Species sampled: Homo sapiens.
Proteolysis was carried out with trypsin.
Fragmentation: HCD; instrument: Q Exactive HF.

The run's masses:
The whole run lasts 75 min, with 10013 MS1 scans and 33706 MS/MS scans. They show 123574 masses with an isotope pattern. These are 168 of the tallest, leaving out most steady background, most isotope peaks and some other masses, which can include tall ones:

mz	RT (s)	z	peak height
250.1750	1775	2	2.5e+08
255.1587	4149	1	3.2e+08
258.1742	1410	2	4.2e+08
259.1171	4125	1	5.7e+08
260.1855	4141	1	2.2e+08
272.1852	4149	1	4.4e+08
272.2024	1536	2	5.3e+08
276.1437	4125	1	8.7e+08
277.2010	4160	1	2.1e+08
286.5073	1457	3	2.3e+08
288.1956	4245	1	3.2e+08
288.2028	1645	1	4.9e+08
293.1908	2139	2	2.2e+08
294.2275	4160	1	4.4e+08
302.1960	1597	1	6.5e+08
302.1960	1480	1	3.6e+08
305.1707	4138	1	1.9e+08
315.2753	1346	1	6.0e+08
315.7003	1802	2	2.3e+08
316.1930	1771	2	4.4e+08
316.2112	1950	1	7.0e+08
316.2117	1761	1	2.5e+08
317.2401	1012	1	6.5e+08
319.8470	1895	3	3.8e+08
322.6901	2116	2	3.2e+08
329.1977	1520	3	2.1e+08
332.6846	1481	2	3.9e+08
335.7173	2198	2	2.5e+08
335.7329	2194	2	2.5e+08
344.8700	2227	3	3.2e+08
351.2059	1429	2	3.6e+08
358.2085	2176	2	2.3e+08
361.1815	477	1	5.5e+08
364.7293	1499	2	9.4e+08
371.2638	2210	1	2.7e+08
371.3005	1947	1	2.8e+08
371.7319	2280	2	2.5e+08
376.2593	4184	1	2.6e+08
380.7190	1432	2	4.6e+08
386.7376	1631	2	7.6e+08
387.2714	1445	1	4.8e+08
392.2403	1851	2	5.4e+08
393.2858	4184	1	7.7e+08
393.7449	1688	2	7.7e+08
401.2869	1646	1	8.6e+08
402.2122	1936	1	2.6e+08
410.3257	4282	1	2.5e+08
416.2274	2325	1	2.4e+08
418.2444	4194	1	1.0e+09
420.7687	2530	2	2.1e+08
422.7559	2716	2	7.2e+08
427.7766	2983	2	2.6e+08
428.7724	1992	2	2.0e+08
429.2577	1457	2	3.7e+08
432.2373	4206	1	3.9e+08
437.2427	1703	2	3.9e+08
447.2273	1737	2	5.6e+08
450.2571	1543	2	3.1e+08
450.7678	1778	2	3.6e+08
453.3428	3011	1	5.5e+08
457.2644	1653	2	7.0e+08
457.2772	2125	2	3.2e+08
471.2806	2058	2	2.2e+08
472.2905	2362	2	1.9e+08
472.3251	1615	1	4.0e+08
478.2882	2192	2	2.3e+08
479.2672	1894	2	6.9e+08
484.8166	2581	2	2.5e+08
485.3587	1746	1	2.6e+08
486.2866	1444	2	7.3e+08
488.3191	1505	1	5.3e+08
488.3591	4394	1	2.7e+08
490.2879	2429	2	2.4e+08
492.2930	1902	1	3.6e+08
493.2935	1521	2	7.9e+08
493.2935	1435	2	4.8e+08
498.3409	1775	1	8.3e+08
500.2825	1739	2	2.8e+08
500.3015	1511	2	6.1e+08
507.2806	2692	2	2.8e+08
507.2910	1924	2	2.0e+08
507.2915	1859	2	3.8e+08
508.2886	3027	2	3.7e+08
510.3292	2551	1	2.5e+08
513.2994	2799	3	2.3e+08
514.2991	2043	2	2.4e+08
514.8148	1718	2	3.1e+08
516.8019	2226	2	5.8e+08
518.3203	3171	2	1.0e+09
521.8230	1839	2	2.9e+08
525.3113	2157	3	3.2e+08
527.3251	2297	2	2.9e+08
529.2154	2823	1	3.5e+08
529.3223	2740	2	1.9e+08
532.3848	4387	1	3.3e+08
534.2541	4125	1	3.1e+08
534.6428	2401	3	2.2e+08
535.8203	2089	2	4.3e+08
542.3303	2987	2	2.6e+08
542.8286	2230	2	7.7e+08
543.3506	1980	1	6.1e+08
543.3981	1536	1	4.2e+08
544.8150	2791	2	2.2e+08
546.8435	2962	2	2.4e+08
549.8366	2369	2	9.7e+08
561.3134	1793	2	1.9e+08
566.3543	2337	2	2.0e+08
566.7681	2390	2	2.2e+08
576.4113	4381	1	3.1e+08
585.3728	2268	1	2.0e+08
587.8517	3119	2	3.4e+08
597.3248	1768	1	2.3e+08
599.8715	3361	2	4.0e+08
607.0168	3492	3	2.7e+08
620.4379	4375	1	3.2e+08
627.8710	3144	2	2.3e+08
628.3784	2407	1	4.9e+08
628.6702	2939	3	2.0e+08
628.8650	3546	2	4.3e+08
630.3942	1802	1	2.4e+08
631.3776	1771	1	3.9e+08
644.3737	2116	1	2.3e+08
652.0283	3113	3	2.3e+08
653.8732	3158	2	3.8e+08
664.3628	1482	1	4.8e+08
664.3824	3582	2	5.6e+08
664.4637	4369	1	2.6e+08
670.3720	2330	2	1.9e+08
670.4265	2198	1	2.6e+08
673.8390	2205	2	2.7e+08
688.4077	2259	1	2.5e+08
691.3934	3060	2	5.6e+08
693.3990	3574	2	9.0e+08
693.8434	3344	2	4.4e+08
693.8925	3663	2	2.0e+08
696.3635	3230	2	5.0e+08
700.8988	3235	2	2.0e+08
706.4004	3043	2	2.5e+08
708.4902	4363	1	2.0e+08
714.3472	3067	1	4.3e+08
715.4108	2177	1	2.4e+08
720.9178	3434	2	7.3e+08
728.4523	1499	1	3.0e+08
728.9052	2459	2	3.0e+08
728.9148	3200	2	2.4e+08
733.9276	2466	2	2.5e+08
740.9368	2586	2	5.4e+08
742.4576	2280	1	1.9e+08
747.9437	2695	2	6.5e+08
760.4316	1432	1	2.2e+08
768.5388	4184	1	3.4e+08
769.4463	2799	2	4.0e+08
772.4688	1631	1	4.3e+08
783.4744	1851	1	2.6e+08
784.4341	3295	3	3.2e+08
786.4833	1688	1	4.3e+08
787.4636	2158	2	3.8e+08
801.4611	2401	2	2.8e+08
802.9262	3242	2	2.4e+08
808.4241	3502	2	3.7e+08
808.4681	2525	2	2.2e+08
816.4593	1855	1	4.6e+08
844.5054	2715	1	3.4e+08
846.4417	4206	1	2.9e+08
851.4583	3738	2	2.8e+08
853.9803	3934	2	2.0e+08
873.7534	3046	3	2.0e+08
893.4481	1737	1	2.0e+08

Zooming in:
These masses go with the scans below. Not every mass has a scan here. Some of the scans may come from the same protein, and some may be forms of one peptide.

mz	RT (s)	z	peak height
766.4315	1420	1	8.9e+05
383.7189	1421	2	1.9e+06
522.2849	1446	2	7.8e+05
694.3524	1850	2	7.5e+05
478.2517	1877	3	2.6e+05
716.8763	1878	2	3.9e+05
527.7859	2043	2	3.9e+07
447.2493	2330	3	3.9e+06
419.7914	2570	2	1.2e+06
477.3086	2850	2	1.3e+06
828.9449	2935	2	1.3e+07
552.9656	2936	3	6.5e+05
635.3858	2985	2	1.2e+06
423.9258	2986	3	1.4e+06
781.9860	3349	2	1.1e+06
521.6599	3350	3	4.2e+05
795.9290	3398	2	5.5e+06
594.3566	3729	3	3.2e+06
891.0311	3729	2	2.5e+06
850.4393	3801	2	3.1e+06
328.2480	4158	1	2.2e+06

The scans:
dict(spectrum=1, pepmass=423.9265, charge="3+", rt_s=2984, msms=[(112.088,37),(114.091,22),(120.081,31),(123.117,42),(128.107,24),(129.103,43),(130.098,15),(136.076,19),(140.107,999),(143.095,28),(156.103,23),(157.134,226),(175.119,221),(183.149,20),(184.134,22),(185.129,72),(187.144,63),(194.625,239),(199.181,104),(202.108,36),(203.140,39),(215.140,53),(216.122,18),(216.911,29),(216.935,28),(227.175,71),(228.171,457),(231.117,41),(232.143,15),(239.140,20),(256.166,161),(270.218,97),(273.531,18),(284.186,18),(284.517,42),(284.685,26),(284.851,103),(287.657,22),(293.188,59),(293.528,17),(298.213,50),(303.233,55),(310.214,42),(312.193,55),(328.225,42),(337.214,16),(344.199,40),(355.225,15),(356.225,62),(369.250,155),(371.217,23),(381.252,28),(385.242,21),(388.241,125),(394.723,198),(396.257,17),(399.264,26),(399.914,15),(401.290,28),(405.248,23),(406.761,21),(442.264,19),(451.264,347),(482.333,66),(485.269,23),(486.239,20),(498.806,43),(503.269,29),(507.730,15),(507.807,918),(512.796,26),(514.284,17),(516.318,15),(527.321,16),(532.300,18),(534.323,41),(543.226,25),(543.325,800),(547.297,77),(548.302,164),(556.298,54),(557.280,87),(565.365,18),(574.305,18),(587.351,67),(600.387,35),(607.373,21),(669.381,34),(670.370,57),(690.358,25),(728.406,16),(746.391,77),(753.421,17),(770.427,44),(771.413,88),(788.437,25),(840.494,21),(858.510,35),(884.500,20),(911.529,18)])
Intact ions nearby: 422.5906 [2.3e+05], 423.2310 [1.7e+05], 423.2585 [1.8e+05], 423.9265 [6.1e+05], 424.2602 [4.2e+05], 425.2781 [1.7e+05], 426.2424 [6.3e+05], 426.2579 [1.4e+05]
Assignment: K(+56.03)ALLTLADGRR, 85%
Peaks accounted for:
y_1 175.119
y_3 388.241
y_3^2+ 194.625
y_4 503.269
y_5 574.305
y_5^2+ 287.657
y_6^2+ 344.199
y_7 788.437
y_7^2+ 394.723
y_8^2+ 451.264
y_9^2+ 507.807
y_10^2+ 543.325
b_2 256.166
b_3 369.250
b_3^2+ 185.129
b_4 482.333
y_3-NH3 371.217
y_4-NH3 486.239
y_5-H2O 556.298
y_5-NH3 557.280
y_6-H2O 669.381
y_6-NH3 670.370
y_7-H2O 770.427
y_7-NH3 771.413
y_8-NH3 884.500
y_8-H2O^2+ 442.264
y_9-H2O^2+ 498.806
y_10-H2O^2+ 534.323
b_2-NH3 239.140
a_1 157.134
a_2 228.171
LT-CO internal 187.144
LL-CO internal 199.181
LT internal 215.140
LL internal 227.175
ALL internal 298.213
LLT-H2O internal 310.214
LLT internal 328.225
immonium R-NH3 112.088

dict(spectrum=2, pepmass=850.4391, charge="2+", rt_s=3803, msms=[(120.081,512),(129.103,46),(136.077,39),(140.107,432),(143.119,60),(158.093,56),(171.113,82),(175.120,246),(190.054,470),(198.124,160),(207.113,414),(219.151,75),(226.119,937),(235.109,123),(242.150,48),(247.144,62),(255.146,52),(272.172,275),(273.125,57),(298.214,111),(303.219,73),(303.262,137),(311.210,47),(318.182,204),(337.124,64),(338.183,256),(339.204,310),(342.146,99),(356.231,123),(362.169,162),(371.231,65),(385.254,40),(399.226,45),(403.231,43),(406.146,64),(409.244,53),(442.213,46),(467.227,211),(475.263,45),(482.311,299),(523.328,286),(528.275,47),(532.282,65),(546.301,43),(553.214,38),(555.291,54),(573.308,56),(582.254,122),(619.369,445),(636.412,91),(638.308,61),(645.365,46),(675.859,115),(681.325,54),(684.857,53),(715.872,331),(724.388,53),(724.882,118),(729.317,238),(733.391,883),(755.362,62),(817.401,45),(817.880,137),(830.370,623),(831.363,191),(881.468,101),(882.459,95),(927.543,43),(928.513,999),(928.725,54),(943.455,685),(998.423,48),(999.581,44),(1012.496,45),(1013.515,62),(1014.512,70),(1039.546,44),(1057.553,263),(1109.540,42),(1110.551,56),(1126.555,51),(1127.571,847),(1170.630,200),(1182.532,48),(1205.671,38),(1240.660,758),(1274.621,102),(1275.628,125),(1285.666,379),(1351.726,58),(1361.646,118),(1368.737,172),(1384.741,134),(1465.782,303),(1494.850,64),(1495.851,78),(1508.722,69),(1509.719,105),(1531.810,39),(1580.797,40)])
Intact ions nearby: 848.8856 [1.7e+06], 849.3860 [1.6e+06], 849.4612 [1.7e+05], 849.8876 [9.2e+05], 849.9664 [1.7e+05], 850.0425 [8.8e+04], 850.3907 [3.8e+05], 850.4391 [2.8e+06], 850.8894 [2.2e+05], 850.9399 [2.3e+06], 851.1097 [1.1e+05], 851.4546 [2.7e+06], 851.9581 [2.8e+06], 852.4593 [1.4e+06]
Assignment: SFPQLK(+56.03)LTFDEYR, 90%
Peaks accounted for:
y_1 175.120
y_2 338.183
y_3 467.227
y_4 582.254
y_5 729.317
y_6 830.370
y_7 943.455
y_8 1127.571
y_9 1240.660
y_10 1368.737
y_10^2+ 684.857
y_11 1465.782
y_11^2+ 733.391
b_2 235.109
b_5 573.308
y_1-NH3 158.093
y_8-NH3 1110.551
y_10-H2O^2+ 675.859
y_11-H2O^2+ 724.388
y_11-NH3^2+ 724.882
b_4-H2O 442.213
b_5-H2O 555.291
b_12-NH3 1508.722
a_2 207.113
PQ-CO internal 198.124
PQ internal 226.119
QL internal 242.150
LK(+56.03) internal 298.214
PQL internal 339.204
PQLK(+56.03) internal 523.328
PQLK(+56.03)L internal 636.412
immonium F 120.081
immonium Y 136.077
b_12-NH3 isotope 1509.719

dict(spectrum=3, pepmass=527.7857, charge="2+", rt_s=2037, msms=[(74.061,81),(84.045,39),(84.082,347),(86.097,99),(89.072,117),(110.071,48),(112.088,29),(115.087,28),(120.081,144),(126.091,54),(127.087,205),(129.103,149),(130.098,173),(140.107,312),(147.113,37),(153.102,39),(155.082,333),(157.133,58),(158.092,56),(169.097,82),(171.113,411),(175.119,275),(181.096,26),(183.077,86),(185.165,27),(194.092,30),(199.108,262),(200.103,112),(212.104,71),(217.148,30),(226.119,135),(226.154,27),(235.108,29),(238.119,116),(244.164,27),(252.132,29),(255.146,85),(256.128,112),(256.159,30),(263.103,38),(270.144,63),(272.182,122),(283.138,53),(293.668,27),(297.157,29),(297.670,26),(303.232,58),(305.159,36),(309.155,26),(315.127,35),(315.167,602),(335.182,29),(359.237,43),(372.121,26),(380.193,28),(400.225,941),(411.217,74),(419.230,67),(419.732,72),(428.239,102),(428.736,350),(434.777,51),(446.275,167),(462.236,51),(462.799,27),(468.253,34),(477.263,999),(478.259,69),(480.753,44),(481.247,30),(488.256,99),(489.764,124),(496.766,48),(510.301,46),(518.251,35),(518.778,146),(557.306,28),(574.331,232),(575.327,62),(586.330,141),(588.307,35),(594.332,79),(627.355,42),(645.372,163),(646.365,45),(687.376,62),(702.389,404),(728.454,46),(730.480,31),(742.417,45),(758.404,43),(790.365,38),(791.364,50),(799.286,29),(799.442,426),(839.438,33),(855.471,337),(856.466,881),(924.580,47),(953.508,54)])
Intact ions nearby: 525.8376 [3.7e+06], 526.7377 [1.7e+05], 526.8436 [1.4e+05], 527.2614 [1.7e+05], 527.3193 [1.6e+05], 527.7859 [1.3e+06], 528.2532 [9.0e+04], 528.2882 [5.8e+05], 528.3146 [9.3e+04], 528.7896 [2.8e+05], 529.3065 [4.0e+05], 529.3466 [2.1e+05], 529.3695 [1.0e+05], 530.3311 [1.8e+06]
Assignment: TPGPGAQSALR, 99%
Peaks accounted for:
y_1 175.119
y_3 359.237
y_4 446.275
y_5 574.331
y_6 645.372
y_7 702.389
y_8 799.442
y_8^2+ 400.225
y_9 856.466
y_9^2+ 428.736
y_10 953.508
y_10^2+ 477.263
b_2 199.108
b_3 256.128
b_6 481.247
y_1-NH3 158.092
y_5-NH3 557.306
y_6-H2O 627.355
y_9-NH3 839.438
y_9-H2O^2+ 419.732
y_10-H2O^2+ 468.253
b_2-H2O 181.096
b_3-H2O 238.119
a_1 74.061
a_2 171.113
precursor-H2O^2+ 518.778
PG-CO internal 127.087
PG internal 155.082
AQ internal 200.103
GPG internal 212.104
PGA internal 226.119
GPGA internal 283.138
PGPG internal 309.155
PGPGA internal 380.193
immonium Q-NH3 84.045
immonium L/I 86.097
immonium R-NH3 112.088

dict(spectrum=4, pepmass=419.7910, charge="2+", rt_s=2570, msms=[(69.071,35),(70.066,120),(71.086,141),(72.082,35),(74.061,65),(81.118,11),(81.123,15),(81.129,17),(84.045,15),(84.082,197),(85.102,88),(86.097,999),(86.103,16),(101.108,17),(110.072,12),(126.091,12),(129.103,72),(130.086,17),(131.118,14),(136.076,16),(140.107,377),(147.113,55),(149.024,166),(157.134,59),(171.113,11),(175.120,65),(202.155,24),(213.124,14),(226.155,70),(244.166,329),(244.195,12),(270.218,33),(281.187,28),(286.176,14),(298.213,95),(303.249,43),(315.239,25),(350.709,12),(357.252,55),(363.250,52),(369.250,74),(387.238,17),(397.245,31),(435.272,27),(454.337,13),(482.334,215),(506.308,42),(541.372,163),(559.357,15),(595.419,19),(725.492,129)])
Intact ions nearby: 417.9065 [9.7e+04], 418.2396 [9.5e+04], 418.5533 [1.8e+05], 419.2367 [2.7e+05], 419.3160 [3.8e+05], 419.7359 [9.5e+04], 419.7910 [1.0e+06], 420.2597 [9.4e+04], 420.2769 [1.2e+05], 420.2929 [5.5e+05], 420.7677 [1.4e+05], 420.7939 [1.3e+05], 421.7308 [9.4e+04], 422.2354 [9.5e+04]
Assignment: IK(+56.03)ALIPK, 90%
Peaks accounted for:
y_1 147.113
y_2 244.166
y_3 357.252
y_5 541.372
y_6 725.492
y_6^2+ 363.250
b_2 298.213
b_3 369.250
b_4 482.334
b_5 595.419
y_1-H2O 129.103
y_1-NH3 130.086
y_2-H2O 226.155
b_2-NH3 281.187
a_2 270.218
a_4 454.337
immonium P 70.066
immonium K-NH3 84.082
immonium L/I 86.097
immonium K 101.108

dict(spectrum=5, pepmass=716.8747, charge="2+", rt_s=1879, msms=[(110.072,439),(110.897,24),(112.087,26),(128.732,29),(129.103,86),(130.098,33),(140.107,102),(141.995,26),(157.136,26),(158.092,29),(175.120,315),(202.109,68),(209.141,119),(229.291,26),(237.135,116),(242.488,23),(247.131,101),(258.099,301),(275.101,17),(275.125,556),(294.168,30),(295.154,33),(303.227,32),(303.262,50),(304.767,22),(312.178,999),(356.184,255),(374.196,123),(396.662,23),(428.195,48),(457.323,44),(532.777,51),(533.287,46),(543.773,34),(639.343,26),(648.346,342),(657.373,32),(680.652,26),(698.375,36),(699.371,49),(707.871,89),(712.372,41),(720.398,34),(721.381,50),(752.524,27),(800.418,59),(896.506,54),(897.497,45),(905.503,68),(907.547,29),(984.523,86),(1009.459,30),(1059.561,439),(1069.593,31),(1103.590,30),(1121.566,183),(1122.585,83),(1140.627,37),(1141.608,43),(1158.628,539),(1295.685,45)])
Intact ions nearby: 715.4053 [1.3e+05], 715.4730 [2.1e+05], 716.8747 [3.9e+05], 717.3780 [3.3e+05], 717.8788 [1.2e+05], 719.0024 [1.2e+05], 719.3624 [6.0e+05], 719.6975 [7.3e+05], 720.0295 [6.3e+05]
Assignment: HHVYK(+56.03)K(+56.03)TDHR, 90%
Peaks accounted for:
y_1 175.120
y_2 312.178
y_5 712.372
y_6 896.506
y_7 1059.561
y_8 1158.628
y_9 1295.685
y_9^2+ 648.346
b_2 275.125
b_3 374.196
b_5 721.381
b_6 905.503
b_8 1121.566
y_1-NH3 158.092
y_2-H2O 294.168
y_2-NH3 295.154
y_8-H2O 1140.627
y_8-NH3 1141.608
y_9-H2O^2+ 639.343
b_3-H2O 356.184
a_2 247.131
precursor-H2O^2+ 707.871
HV-CO internal 209.141
HV internal 237.135
immonium H 110.072
immonium R-NH3 112.087

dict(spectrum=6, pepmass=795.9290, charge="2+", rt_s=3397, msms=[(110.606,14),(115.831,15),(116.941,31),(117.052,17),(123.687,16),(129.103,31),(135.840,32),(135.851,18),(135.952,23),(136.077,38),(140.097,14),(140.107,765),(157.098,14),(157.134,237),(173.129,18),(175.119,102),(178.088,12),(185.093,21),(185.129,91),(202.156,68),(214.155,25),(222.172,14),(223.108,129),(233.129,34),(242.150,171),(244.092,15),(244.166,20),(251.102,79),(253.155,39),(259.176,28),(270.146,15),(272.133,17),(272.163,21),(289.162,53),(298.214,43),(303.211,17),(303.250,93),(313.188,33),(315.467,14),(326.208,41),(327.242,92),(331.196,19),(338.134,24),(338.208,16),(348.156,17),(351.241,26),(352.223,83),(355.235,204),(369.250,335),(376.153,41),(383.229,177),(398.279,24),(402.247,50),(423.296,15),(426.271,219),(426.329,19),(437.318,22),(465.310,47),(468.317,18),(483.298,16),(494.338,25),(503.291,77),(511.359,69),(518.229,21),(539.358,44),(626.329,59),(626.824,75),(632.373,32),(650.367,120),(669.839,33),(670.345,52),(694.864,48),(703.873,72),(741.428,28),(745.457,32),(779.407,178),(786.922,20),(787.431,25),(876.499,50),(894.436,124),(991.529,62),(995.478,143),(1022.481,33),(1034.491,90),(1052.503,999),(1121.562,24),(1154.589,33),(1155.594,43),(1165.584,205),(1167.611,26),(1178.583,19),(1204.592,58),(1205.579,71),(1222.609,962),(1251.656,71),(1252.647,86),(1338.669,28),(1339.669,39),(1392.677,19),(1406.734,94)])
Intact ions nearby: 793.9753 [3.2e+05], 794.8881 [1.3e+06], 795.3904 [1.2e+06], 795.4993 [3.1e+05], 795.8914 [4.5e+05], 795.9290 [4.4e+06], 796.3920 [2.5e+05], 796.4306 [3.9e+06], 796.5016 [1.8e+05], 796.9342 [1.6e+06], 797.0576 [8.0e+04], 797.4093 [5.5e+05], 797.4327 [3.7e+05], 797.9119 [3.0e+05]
Assignment: ALK(+56.03)GIGTDEFTLNR, 90%
Peaks accounted for:
y_1 175.119
y_2 289.162
y_3 402.247
y_4 503.291
y_5 650.367
y_6 779.407
y_7 894.436
y_8 995.478
y_9 1052.503
y_10 1165.584
y_11 1222.609
y_12 1406.734
y_12^2+ 703.873
b_2 185.129
b_3 369.250
b_4 426.271
b_5 539.358
y_2-NH3 272.133
y_9-H2O 1034.491
y_11-H2O 1204.592
y_11-NH3 1205.579
y_12-H2O^2+ 694.864
b_3-H2O 351.241
b_3-NH3 352.223
a_2 157.134
a_4 398.279
a_5 511.359
precursor-H2O^2+ 786.922
K(+56.03)G-CO internal 214.155
K(+56.03)G internal 242.150
IGT internal 272.163
LK(+56.03) internal 298.214
LK(+56.03)G internal 355.235
LK(+56.03)GI internal 468.317

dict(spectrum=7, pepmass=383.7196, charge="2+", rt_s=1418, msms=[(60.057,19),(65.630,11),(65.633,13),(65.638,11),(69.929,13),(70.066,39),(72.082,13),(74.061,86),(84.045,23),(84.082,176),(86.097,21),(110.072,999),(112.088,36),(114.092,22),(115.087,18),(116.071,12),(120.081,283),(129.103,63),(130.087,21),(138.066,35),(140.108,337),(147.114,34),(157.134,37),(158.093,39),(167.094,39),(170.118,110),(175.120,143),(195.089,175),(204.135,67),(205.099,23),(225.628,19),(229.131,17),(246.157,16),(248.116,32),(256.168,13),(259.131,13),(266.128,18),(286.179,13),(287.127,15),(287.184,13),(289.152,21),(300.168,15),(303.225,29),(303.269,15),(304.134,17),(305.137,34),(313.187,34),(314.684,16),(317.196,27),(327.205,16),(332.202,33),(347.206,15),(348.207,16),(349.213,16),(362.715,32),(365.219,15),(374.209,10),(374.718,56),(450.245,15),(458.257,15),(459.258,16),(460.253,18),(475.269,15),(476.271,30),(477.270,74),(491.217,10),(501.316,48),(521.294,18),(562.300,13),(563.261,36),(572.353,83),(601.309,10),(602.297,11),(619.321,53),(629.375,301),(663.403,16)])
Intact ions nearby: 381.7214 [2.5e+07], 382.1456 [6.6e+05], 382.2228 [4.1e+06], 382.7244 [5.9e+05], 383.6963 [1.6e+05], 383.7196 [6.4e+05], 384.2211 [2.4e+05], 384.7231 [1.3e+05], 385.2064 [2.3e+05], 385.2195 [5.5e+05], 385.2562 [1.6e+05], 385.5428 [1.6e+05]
Assignment: HGAK(+56.03)AAR, 90%
Peaks accounted for:
y_1 175.120
y_2 246.157
y_3 317.196
y_4 501.316
y_5 572.353
y_6 629.375
b_2 195.089
b_3 266.128
b_4 450.245
b_4^2+ 225.628
y_1-NH3 158.093
y_2-NH3 229.131
y_3-NH3 300.168
b_3-H2O 248.116
a_2 167.094
precursor-H2O^2+ 374.718
AK(+56.03) internal 256.168
GAK(+56.03) internal 313.187
AK(+56.03)A internal 327.205
immonium H 110.072
immonium R-NH3 112.088

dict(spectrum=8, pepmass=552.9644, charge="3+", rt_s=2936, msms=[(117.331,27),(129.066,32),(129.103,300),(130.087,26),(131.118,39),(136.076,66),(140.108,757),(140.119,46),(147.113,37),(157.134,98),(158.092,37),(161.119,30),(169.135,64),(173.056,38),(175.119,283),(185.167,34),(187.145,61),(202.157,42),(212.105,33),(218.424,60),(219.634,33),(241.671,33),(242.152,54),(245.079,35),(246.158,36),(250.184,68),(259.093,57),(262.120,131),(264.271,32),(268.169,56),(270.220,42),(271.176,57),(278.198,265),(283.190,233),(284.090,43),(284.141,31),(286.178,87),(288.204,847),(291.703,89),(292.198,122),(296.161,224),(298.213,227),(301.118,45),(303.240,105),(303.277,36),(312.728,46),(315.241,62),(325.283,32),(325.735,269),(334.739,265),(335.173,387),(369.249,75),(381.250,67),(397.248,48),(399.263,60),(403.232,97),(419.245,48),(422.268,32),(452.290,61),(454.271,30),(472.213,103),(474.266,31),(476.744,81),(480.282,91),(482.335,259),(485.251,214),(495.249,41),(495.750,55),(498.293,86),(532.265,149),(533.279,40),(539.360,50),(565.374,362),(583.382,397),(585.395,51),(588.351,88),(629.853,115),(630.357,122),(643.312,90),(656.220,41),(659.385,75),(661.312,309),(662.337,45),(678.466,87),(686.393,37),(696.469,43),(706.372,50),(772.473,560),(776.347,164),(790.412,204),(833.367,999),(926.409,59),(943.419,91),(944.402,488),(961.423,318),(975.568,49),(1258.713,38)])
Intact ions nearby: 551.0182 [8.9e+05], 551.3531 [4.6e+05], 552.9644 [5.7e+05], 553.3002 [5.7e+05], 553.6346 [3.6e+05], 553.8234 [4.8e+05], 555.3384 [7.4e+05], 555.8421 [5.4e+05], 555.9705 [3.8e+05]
Assignment: IK(+56.03)K(+56.03)TIQGDEEDLR, 90%
Peaks accounted for:
y_1 175.119
y_2 288.204
y_3 403.232
y_5 661.312
y_6 776.347
y_7 833.367
y_8 961.423
b_2 298.213
b_3 482.335
b_3^2+ 241.671
b_4 583.382
b_4^2+ 292.198
b_5 696.469
y_1-NH3 158.092
y_2-NH3 271.176
y_5-H2O 643.312
y_8-H2O 943.419
y_8-NH3 944.402
y_8-H2O^2+ 472.213
b_4-H2O 565.374
b_4-H2O^2+ 283.190
a_2 270.220
GD internal 173.056
IQ internal 242.152
DE internal 245.079
EE internal 259.093
K(+56.03)T internal 286.178
K(+56.03)K(+56.03) internal 369.249
K(+56.03)TI-H2O internal 381.250
K(+56.03)TI internal 399.263

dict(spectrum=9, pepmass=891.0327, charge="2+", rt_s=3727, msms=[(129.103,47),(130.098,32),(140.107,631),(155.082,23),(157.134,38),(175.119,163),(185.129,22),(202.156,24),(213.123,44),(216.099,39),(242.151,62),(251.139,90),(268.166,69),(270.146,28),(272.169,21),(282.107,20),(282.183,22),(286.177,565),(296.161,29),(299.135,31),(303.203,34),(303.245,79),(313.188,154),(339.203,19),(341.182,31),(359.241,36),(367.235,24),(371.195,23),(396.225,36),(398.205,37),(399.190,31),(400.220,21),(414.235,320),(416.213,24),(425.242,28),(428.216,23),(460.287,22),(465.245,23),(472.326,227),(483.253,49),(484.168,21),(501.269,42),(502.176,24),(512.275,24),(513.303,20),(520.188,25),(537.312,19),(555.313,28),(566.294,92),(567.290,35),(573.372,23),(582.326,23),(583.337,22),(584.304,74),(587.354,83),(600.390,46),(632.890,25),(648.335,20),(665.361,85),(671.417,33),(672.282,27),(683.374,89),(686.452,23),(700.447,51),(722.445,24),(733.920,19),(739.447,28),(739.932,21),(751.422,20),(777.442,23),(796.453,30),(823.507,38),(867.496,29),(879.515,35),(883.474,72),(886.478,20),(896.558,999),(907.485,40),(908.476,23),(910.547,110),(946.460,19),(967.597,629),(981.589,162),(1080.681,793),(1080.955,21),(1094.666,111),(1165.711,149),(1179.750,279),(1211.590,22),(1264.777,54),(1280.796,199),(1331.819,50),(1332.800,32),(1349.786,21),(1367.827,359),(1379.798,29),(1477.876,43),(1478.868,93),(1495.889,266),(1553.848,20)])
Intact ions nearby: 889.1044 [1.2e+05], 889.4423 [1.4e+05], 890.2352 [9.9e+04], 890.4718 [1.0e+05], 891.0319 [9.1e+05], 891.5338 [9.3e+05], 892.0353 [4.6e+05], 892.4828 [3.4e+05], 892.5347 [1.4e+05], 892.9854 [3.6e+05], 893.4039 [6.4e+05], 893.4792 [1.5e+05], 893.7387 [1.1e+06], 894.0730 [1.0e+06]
Assignment: TK(+56.03)QSTVLAPVIDLK(+56.03)R, 90%
Peaks accounted for:
y_1 175.119
y_2 359.241
y_3 472.326
y_4 587.354
y_7 896.558
y_8 967.597
y_9 1080.681
y_10 1179.750
y_11 1280.796
y_12 1367.827
y_13 1495.889
b_2 286.177
b_3 414.235
b_4 501.269
y_13-H2O 1477.876
y_13-NH3 1478.868
y_13-H2O^2+ 739.447
y_13-NH3^2+ 739.932
b_2-H2O 268.166
b_3-H2O 396.225
b_4-H2O 483.253
b_5-H2O 584.304
b_6-H2O 683.374
b_7-H2O 796.453
b_8-H2O 867.496
LA-CO internal 157.134
LA internal 185.129
QS internal 216.099
LAP internal 282.183
K(+56.03)Q internal 313.188
K(+56.03)QS internal 400.220
QSTV internal 416.213
PVID internal 425.242
PVIDLK(+56.03) internal 722.445

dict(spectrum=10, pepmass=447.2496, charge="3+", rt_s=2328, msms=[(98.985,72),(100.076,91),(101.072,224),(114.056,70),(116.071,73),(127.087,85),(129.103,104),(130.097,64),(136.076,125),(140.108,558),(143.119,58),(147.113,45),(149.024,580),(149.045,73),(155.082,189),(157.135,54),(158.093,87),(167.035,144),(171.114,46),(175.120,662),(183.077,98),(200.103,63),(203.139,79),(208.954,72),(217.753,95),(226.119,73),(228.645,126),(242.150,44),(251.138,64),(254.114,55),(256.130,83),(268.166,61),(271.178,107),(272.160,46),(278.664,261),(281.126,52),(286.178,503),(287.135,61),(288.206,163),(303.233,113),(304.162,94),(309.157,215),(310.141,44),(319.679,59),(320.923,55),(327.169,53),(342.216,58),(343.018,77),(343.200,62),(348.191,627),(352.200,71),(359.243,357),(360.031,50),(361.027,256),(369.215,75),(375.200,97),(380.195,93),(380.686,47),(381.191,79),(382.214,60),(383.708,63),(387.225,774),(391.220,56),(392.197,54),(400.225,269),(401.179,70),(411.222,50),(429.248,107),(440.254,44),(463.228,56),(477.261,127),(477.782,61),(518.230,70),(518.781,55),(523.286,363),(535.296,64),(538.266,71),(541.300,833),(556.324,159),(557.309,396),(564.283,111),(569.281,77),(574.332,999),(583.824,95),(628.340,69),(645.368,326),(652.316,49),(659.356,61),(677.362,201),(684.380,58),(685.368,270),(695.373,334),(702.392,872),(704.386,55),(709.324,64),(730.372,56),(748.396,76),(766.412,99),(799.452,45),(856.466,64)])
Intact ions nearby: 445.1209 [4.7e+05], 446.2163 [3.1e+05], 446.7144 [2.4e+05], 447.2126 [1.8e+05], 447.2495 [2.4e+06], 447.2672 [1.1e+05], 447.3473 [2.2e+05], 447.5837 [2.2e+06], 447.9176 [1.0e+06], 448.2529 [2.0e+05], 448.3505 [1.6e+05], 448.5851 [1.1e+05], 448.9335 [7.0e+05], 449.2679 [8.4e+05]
Against scan 3, the neutral mass is about 285.17 Da heavier. The peaks in common include that scan's y_3, y_5, y_6, y_7, y_8, y_8^2+, y_9 and y_10^2+. Moved by the same mass: that scan's b_3 to 541.300 (b_5 here), b_6 to 766.412 (b_8 here).
Assignment: TK(+56.03)TPGPGAQSALR, 50%
Peaks accounted for:
y_1 175.120
y_2 288.206
y_3 359.243
y_5 574.332
y_6 645.368
y_7 702.392
y_8 799.452
y_8^2+ 400.225
y_9 856.466
y_10^2+ 477.261
b_2 286.178
b_3 387.225
b_5 541.300
b_6^2+ 319.679
b_7 695.373
b_7^2+ 348.191
b_8 766.412
b_8^2+ 383.708
y_1-NH3 158.093
y_2-NH3 271.178
y_3-NH3 342.216
y_4-NH3 429.248
y_5-H2O 556.324
y_5-NH3 557.309
y_5-H2O^2+ 278.664
y_6-NH3 628.340
y_7-H2O 684.380
y_7-NH3 685.368
y_8-H2O^2+ 391.220
y_11-H2O^2+ 518.781
b_2-H2O 268.166
b_3-H2O 369.215
b_5-H2O 523.286
b_7-H2O 677.362
b_8-H2O 748.396
b_8-NH3^2+ 375.200
PG-CO internal 127.087
PG internal 155.082
AQ internal 200.103
PGA internal 226.119
TPG internal 256.130
SAL internal 272.160
AQS internal 287.135
PGPG internal 309.157
PGPGA internal 380.195
K(+56.03)TPG internal 440.254
immonium Q 101.072

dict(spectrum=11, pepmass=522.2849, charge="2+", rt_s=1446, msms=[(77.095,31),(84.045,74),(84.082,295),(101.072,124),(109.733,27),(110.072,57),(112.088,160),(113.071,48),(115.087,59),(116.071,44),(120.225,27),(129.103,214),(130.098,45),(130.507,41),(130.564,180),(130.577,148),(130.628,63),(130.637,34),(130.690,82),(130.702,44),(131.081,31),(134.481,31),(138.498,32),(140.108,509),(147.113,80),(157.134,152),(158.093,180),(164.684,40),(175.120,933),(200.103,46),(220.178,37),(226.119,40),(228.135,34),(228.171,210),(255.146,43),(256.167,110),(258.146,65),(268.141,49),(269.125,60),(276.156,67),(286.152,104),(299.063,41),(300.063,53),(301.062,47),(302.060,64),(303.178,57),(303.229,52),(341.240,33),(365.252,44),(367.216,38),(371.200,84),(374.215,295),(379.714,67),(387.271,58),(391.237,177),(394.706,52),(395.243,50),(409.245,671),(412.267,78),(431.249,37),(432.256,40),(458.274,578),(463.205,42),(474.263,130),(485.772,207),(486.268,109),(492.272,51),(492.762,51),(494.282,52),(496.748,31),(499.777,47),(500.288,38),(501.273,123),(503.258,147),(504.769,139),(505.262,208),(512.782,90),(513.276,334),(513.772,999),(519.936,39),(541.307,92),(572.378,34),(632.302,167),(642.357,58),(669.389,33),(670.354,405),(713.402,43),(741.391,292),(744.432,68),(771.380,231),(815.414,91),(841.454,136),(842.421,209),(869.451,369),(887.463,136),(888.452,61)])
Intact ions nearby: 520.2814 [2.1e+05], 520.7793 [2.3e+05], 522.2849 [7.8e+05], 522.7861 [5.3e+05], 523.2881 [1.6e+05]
Assignment: K(+56.03)AREEAQR, 90%
Peaks accounted for:
y_1 175.120
y_2 303.178
y_3 374.215
y_4 503.258
y_5 632.302
y_6^2+ 394.706
b_2 256.167
b_3 412.267
b_4 541.307
b_5 670.354
b_6 741.391
b_6^2+ 371.200
b_7 869.451
y_1-NH3 158.093
y_2-NH3 286.152
y_6-NH3 771.380
y_7-NH3 842.421
b_3-NH3 395.243
a_1 157.134
a_2 228.171
a_5 642.357
a_7 841.454
precursor-H2O^2+ 513.276
precursor-NH3^2+ 513.772
AQ internal 200.103
immonium E-H2O 84.045
immonium Q 101.072
immonium R-NH3 112.088

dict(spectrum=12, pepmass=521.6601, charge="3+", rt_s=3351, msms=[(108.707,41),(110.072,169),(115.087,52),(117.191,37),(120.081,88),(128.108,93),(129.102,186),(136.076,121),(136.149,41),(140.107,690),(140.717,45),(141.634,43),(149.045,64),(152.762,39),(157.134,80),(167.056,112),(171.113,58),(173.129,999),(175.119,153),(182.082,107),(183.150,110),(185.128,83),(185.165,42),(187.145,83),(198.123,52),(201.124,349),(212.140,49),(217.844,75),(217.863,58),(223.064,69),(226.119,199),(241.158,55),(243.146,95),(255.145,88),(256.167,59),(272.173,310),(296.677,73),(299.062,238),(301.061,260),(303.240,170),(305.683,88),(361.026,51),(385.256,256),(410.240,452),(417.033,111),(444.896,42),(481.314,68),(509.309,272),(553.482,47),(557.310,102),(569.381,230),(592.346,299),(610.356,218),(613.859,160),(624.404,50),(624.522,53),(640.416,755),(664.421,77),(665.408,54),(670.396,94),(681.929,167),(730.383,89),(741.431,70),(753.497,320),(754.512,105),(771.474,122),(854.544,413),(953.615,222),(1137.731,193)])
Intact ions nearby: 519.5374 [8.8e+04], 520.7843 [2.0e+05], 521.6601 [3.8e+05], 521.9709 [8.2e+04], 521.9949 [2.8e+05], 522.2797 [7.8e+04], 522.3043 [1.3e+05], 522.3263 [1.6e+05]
Assignment: TVPQK(+56.03)VTIAK(+56.03)IPR, 90%
Peaks accounted for:
y_1 175.119
y_2 272.173
y_3 385.256
y_4 569.381
y_5 640.416
y_6 753.497
y_7 854.544
y_8 953.615
y_9 1137.731
y_11^2+ 681.929
b_2 201.124
b_5 610.356
b_5^2+ 305.683
y_2-NH3 255.145
y_10-H2O^2+ 624.404
b_5-H2O 592.346
b_5-H2O^2+ 296.677
a_2 173.129
IA-CO internal 157.134
IA internal 185.128
PQ-CO internal 198.123
PQ internal 226.119
AK(+56.03) internal 256.167
PQK(+56.03) internal 410.240
VPQK(+56.03) internal 509.309

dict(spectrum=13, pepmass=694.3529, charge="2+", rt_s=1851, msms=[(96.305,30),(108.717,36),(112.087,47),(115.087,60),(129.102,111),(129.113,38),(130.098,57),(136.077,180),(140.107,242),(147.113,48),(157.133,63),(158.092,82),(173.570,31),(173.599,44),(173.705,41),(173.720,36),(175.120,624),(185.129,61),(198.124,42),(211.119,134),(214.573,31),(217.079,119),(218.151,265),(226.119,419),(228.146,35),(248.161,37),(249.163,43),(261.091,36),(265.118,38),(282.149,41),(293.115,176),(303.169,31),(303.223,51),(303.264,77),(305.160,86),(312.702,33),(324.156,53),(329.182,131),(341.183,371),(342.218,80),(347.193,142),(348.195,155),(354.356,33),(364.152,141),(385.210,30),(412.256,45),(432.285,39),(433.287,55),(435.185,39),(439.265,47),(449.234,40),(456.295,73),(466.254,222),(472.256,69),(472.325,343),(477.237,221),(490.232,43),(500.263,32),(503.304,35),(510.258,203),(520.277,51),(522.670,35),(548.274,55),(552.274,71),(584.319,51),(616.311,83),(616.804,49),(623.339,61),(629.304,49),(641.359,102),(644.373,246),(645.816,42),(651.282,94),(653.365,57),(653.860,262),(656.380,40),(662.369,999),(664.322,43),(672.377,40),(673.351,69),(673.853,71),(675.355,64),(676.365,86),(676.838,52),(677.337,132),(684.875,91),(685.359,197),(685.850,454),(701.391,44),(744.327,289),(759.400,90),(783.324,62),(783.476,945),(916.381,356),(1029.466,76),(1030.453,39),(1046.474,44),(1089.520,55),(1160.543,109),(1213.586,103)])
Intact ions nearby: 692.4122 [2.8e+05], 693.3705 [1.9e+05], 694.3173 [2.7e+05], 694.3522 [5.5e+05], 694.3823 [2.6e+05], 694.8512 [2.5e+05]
Assignment: ARASNEDGDIK(+56.03)R, 90%
Peaks accounted for:
y_1 175.120
y_3 472.325
y_5 644.373
y_6 759.400
y_9 1089.520
y_10 1160.543
b_2 228.146
b_5 500.263
b_6 629.304
b_7 744.327
b_9 916.381
b_10 1029.466
b_11 1213.586
y_1-NH3 158.092
y_2-NH3 342.218
b_2-NH3 211.119
b_7-NH3^2+ 364.152
immonium R-NH3 112.087
immonium R 129.113

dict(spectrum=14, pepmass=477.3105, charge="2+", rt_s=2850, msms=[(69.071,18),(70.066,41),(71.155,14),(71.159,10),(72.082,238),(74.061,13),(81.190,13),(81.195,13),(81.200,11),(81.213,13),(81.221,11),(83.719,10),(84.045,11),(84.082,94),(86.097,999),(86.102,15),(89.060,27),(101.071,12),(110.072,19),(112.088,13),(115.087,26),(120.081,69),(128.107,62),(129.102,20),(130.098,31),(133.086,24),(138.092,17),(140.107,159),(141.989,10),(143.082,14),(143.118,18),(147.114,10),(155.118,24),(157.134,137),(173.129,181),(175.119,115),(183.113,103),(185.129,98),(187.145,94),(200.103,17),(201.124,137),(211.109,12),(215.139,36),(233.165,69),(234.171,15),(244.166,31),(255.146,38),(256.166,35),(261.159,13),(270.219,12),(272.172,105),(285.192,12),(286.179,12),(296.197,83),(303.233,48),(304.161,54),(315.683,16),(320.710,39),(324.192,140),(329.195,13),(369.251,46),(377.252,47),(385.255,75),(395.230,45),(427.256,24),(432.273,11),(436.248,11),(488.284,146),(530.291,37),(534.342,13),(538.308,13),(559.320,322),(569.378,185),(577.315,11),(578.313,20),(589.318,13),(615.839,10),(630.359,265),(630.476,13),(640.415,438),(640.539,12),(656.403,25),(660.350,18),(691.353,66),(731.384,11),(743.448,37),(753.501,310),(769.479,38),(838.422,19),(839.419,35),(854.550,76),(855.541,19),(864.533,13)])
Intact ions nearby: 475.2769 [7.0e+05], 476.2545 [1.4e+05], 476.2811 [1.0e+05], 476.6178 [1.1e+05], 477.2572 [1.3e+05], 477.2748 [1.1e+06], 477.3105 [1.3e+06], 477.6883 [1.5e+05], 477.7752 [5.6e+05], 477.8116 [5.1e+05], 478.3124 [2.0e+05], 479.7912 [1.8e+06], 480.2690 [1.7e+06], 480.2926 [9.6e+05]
Compared with scan 12, this peptide measures about 609.35 Da lighter. Shared peaks include scan 12's y_1, y_2, y_3, y_4, y_5, y_6 and y_7. Shifted by that mass, divided by the ion's charge: that scan's y_11^2+ to 377.252 (y_6^2+ here).
Assignment: VTIAK(+56.03)IPR, 90%
Peaks accounted for:
y_1 175.119
y_2 272.172
y_3 385.255
y_4 569.378
y_5 640.415
y_5^2+ 320.710
y_6 753.501
y_6^2+ 377.252
y_7 854.550
b_2 201.124
y_2-NH3 255.146
b_2-H2O 183.113
b_3-H2O 296.197
a_2 173.129
IA-CO internal 157.134
IA internal 185.129
TI-CO internal 187.145
TI internal 215.139
AK(+56.03) internal 256.166
TIA internal 286.179
IAK(+56.03) internal 369.251
immonium P 70.066
immonium V 72.082
immonium T 74.061
immonium L/I 86.097
immonium R-NH3 112.088

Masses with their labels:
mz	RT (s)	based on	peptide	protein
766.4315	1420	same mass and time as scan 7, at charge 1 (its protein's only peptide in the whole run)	HGAK(+56.03)AAR	PRKAB2 (rests on one peptide)
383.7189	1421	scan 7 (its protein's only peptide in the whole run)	HGAK(+56.03)AAR	PRKAB2 (rests on one peptide)
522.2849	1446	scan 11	K(+56.03)AREEAQR	IMP4
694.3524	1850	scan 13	ARASNEDGDIK(+56.03)R	UBA2
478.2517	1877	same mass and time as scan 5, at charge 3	HHVYK(+56.03)K(+56.03)TDHR	IMP4
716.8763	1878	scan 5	HHVYK(+56.03)K(+56.03)TDHR	IMP4
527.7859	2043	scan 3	TPGPGAQSALR	RPS14
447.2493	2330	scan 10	TK(+56.03)TPGPGAQSALR (uncertain)	RPS14, if the peptide is right
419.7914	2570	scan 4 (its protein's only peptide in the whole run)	IK(+56.03)ALIPK	CEMIP (rests on one peptide)
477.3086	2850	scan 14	VTIAK(+56.03)IPR	DENR
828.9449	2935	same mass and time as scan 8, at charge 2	IK(+56.03)K(+56.03)TIQGDEEDLR	NAPA
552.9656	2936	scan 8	IK(+56.03)K(+56.03)TIQGDEEDLR	NAPA
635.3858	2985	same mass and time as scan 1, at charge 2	K(+56.03)ALLTLADGRR	ANXA3
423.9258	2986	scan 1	K(+56.03)ALLTLADGRR	ANXA3
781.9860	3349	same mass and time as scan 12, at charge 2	TVPQK(+56.03)VTIAK(+56.03)IPR	DENR
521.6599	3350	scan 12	TVPQK(+56.03)VTIAK(+56.03)IPR	DENR
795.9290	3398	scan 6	ALK(+56.03)GIGTDEFTLNR	ANXA3
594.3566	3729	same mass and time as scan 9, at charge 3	TK(+56.03)QSTVLAPVIDLK(+56.03)R	RBM17
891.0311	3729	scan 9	TK(+56.03)QSTVLAPVIDLK(+56.03)R	RBM17
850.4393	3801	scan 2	SFPQLK(+56.03)LTFDEYR	ANXA3
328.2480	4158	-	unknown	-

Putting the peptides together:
- Scans 1, 2 and 6: 3 peptides of Annexin A3 (ANXA3, P12429). These scans cover residues 154-164, 205-217 and 261-274 of its 323 residues.
- Scans 5 and 11: 2 peptides of U3 small nucleolar ribonucleoprotein protein IMP4 (IMP4, Q96G21). These scans cover residues 16-23 and 231-240 of its 291 residues.
- Scans 12 and 14: 2 peptides of Density-regulated protein (DENR, O43583). These scans cover residues 110-122 of its 198 residues.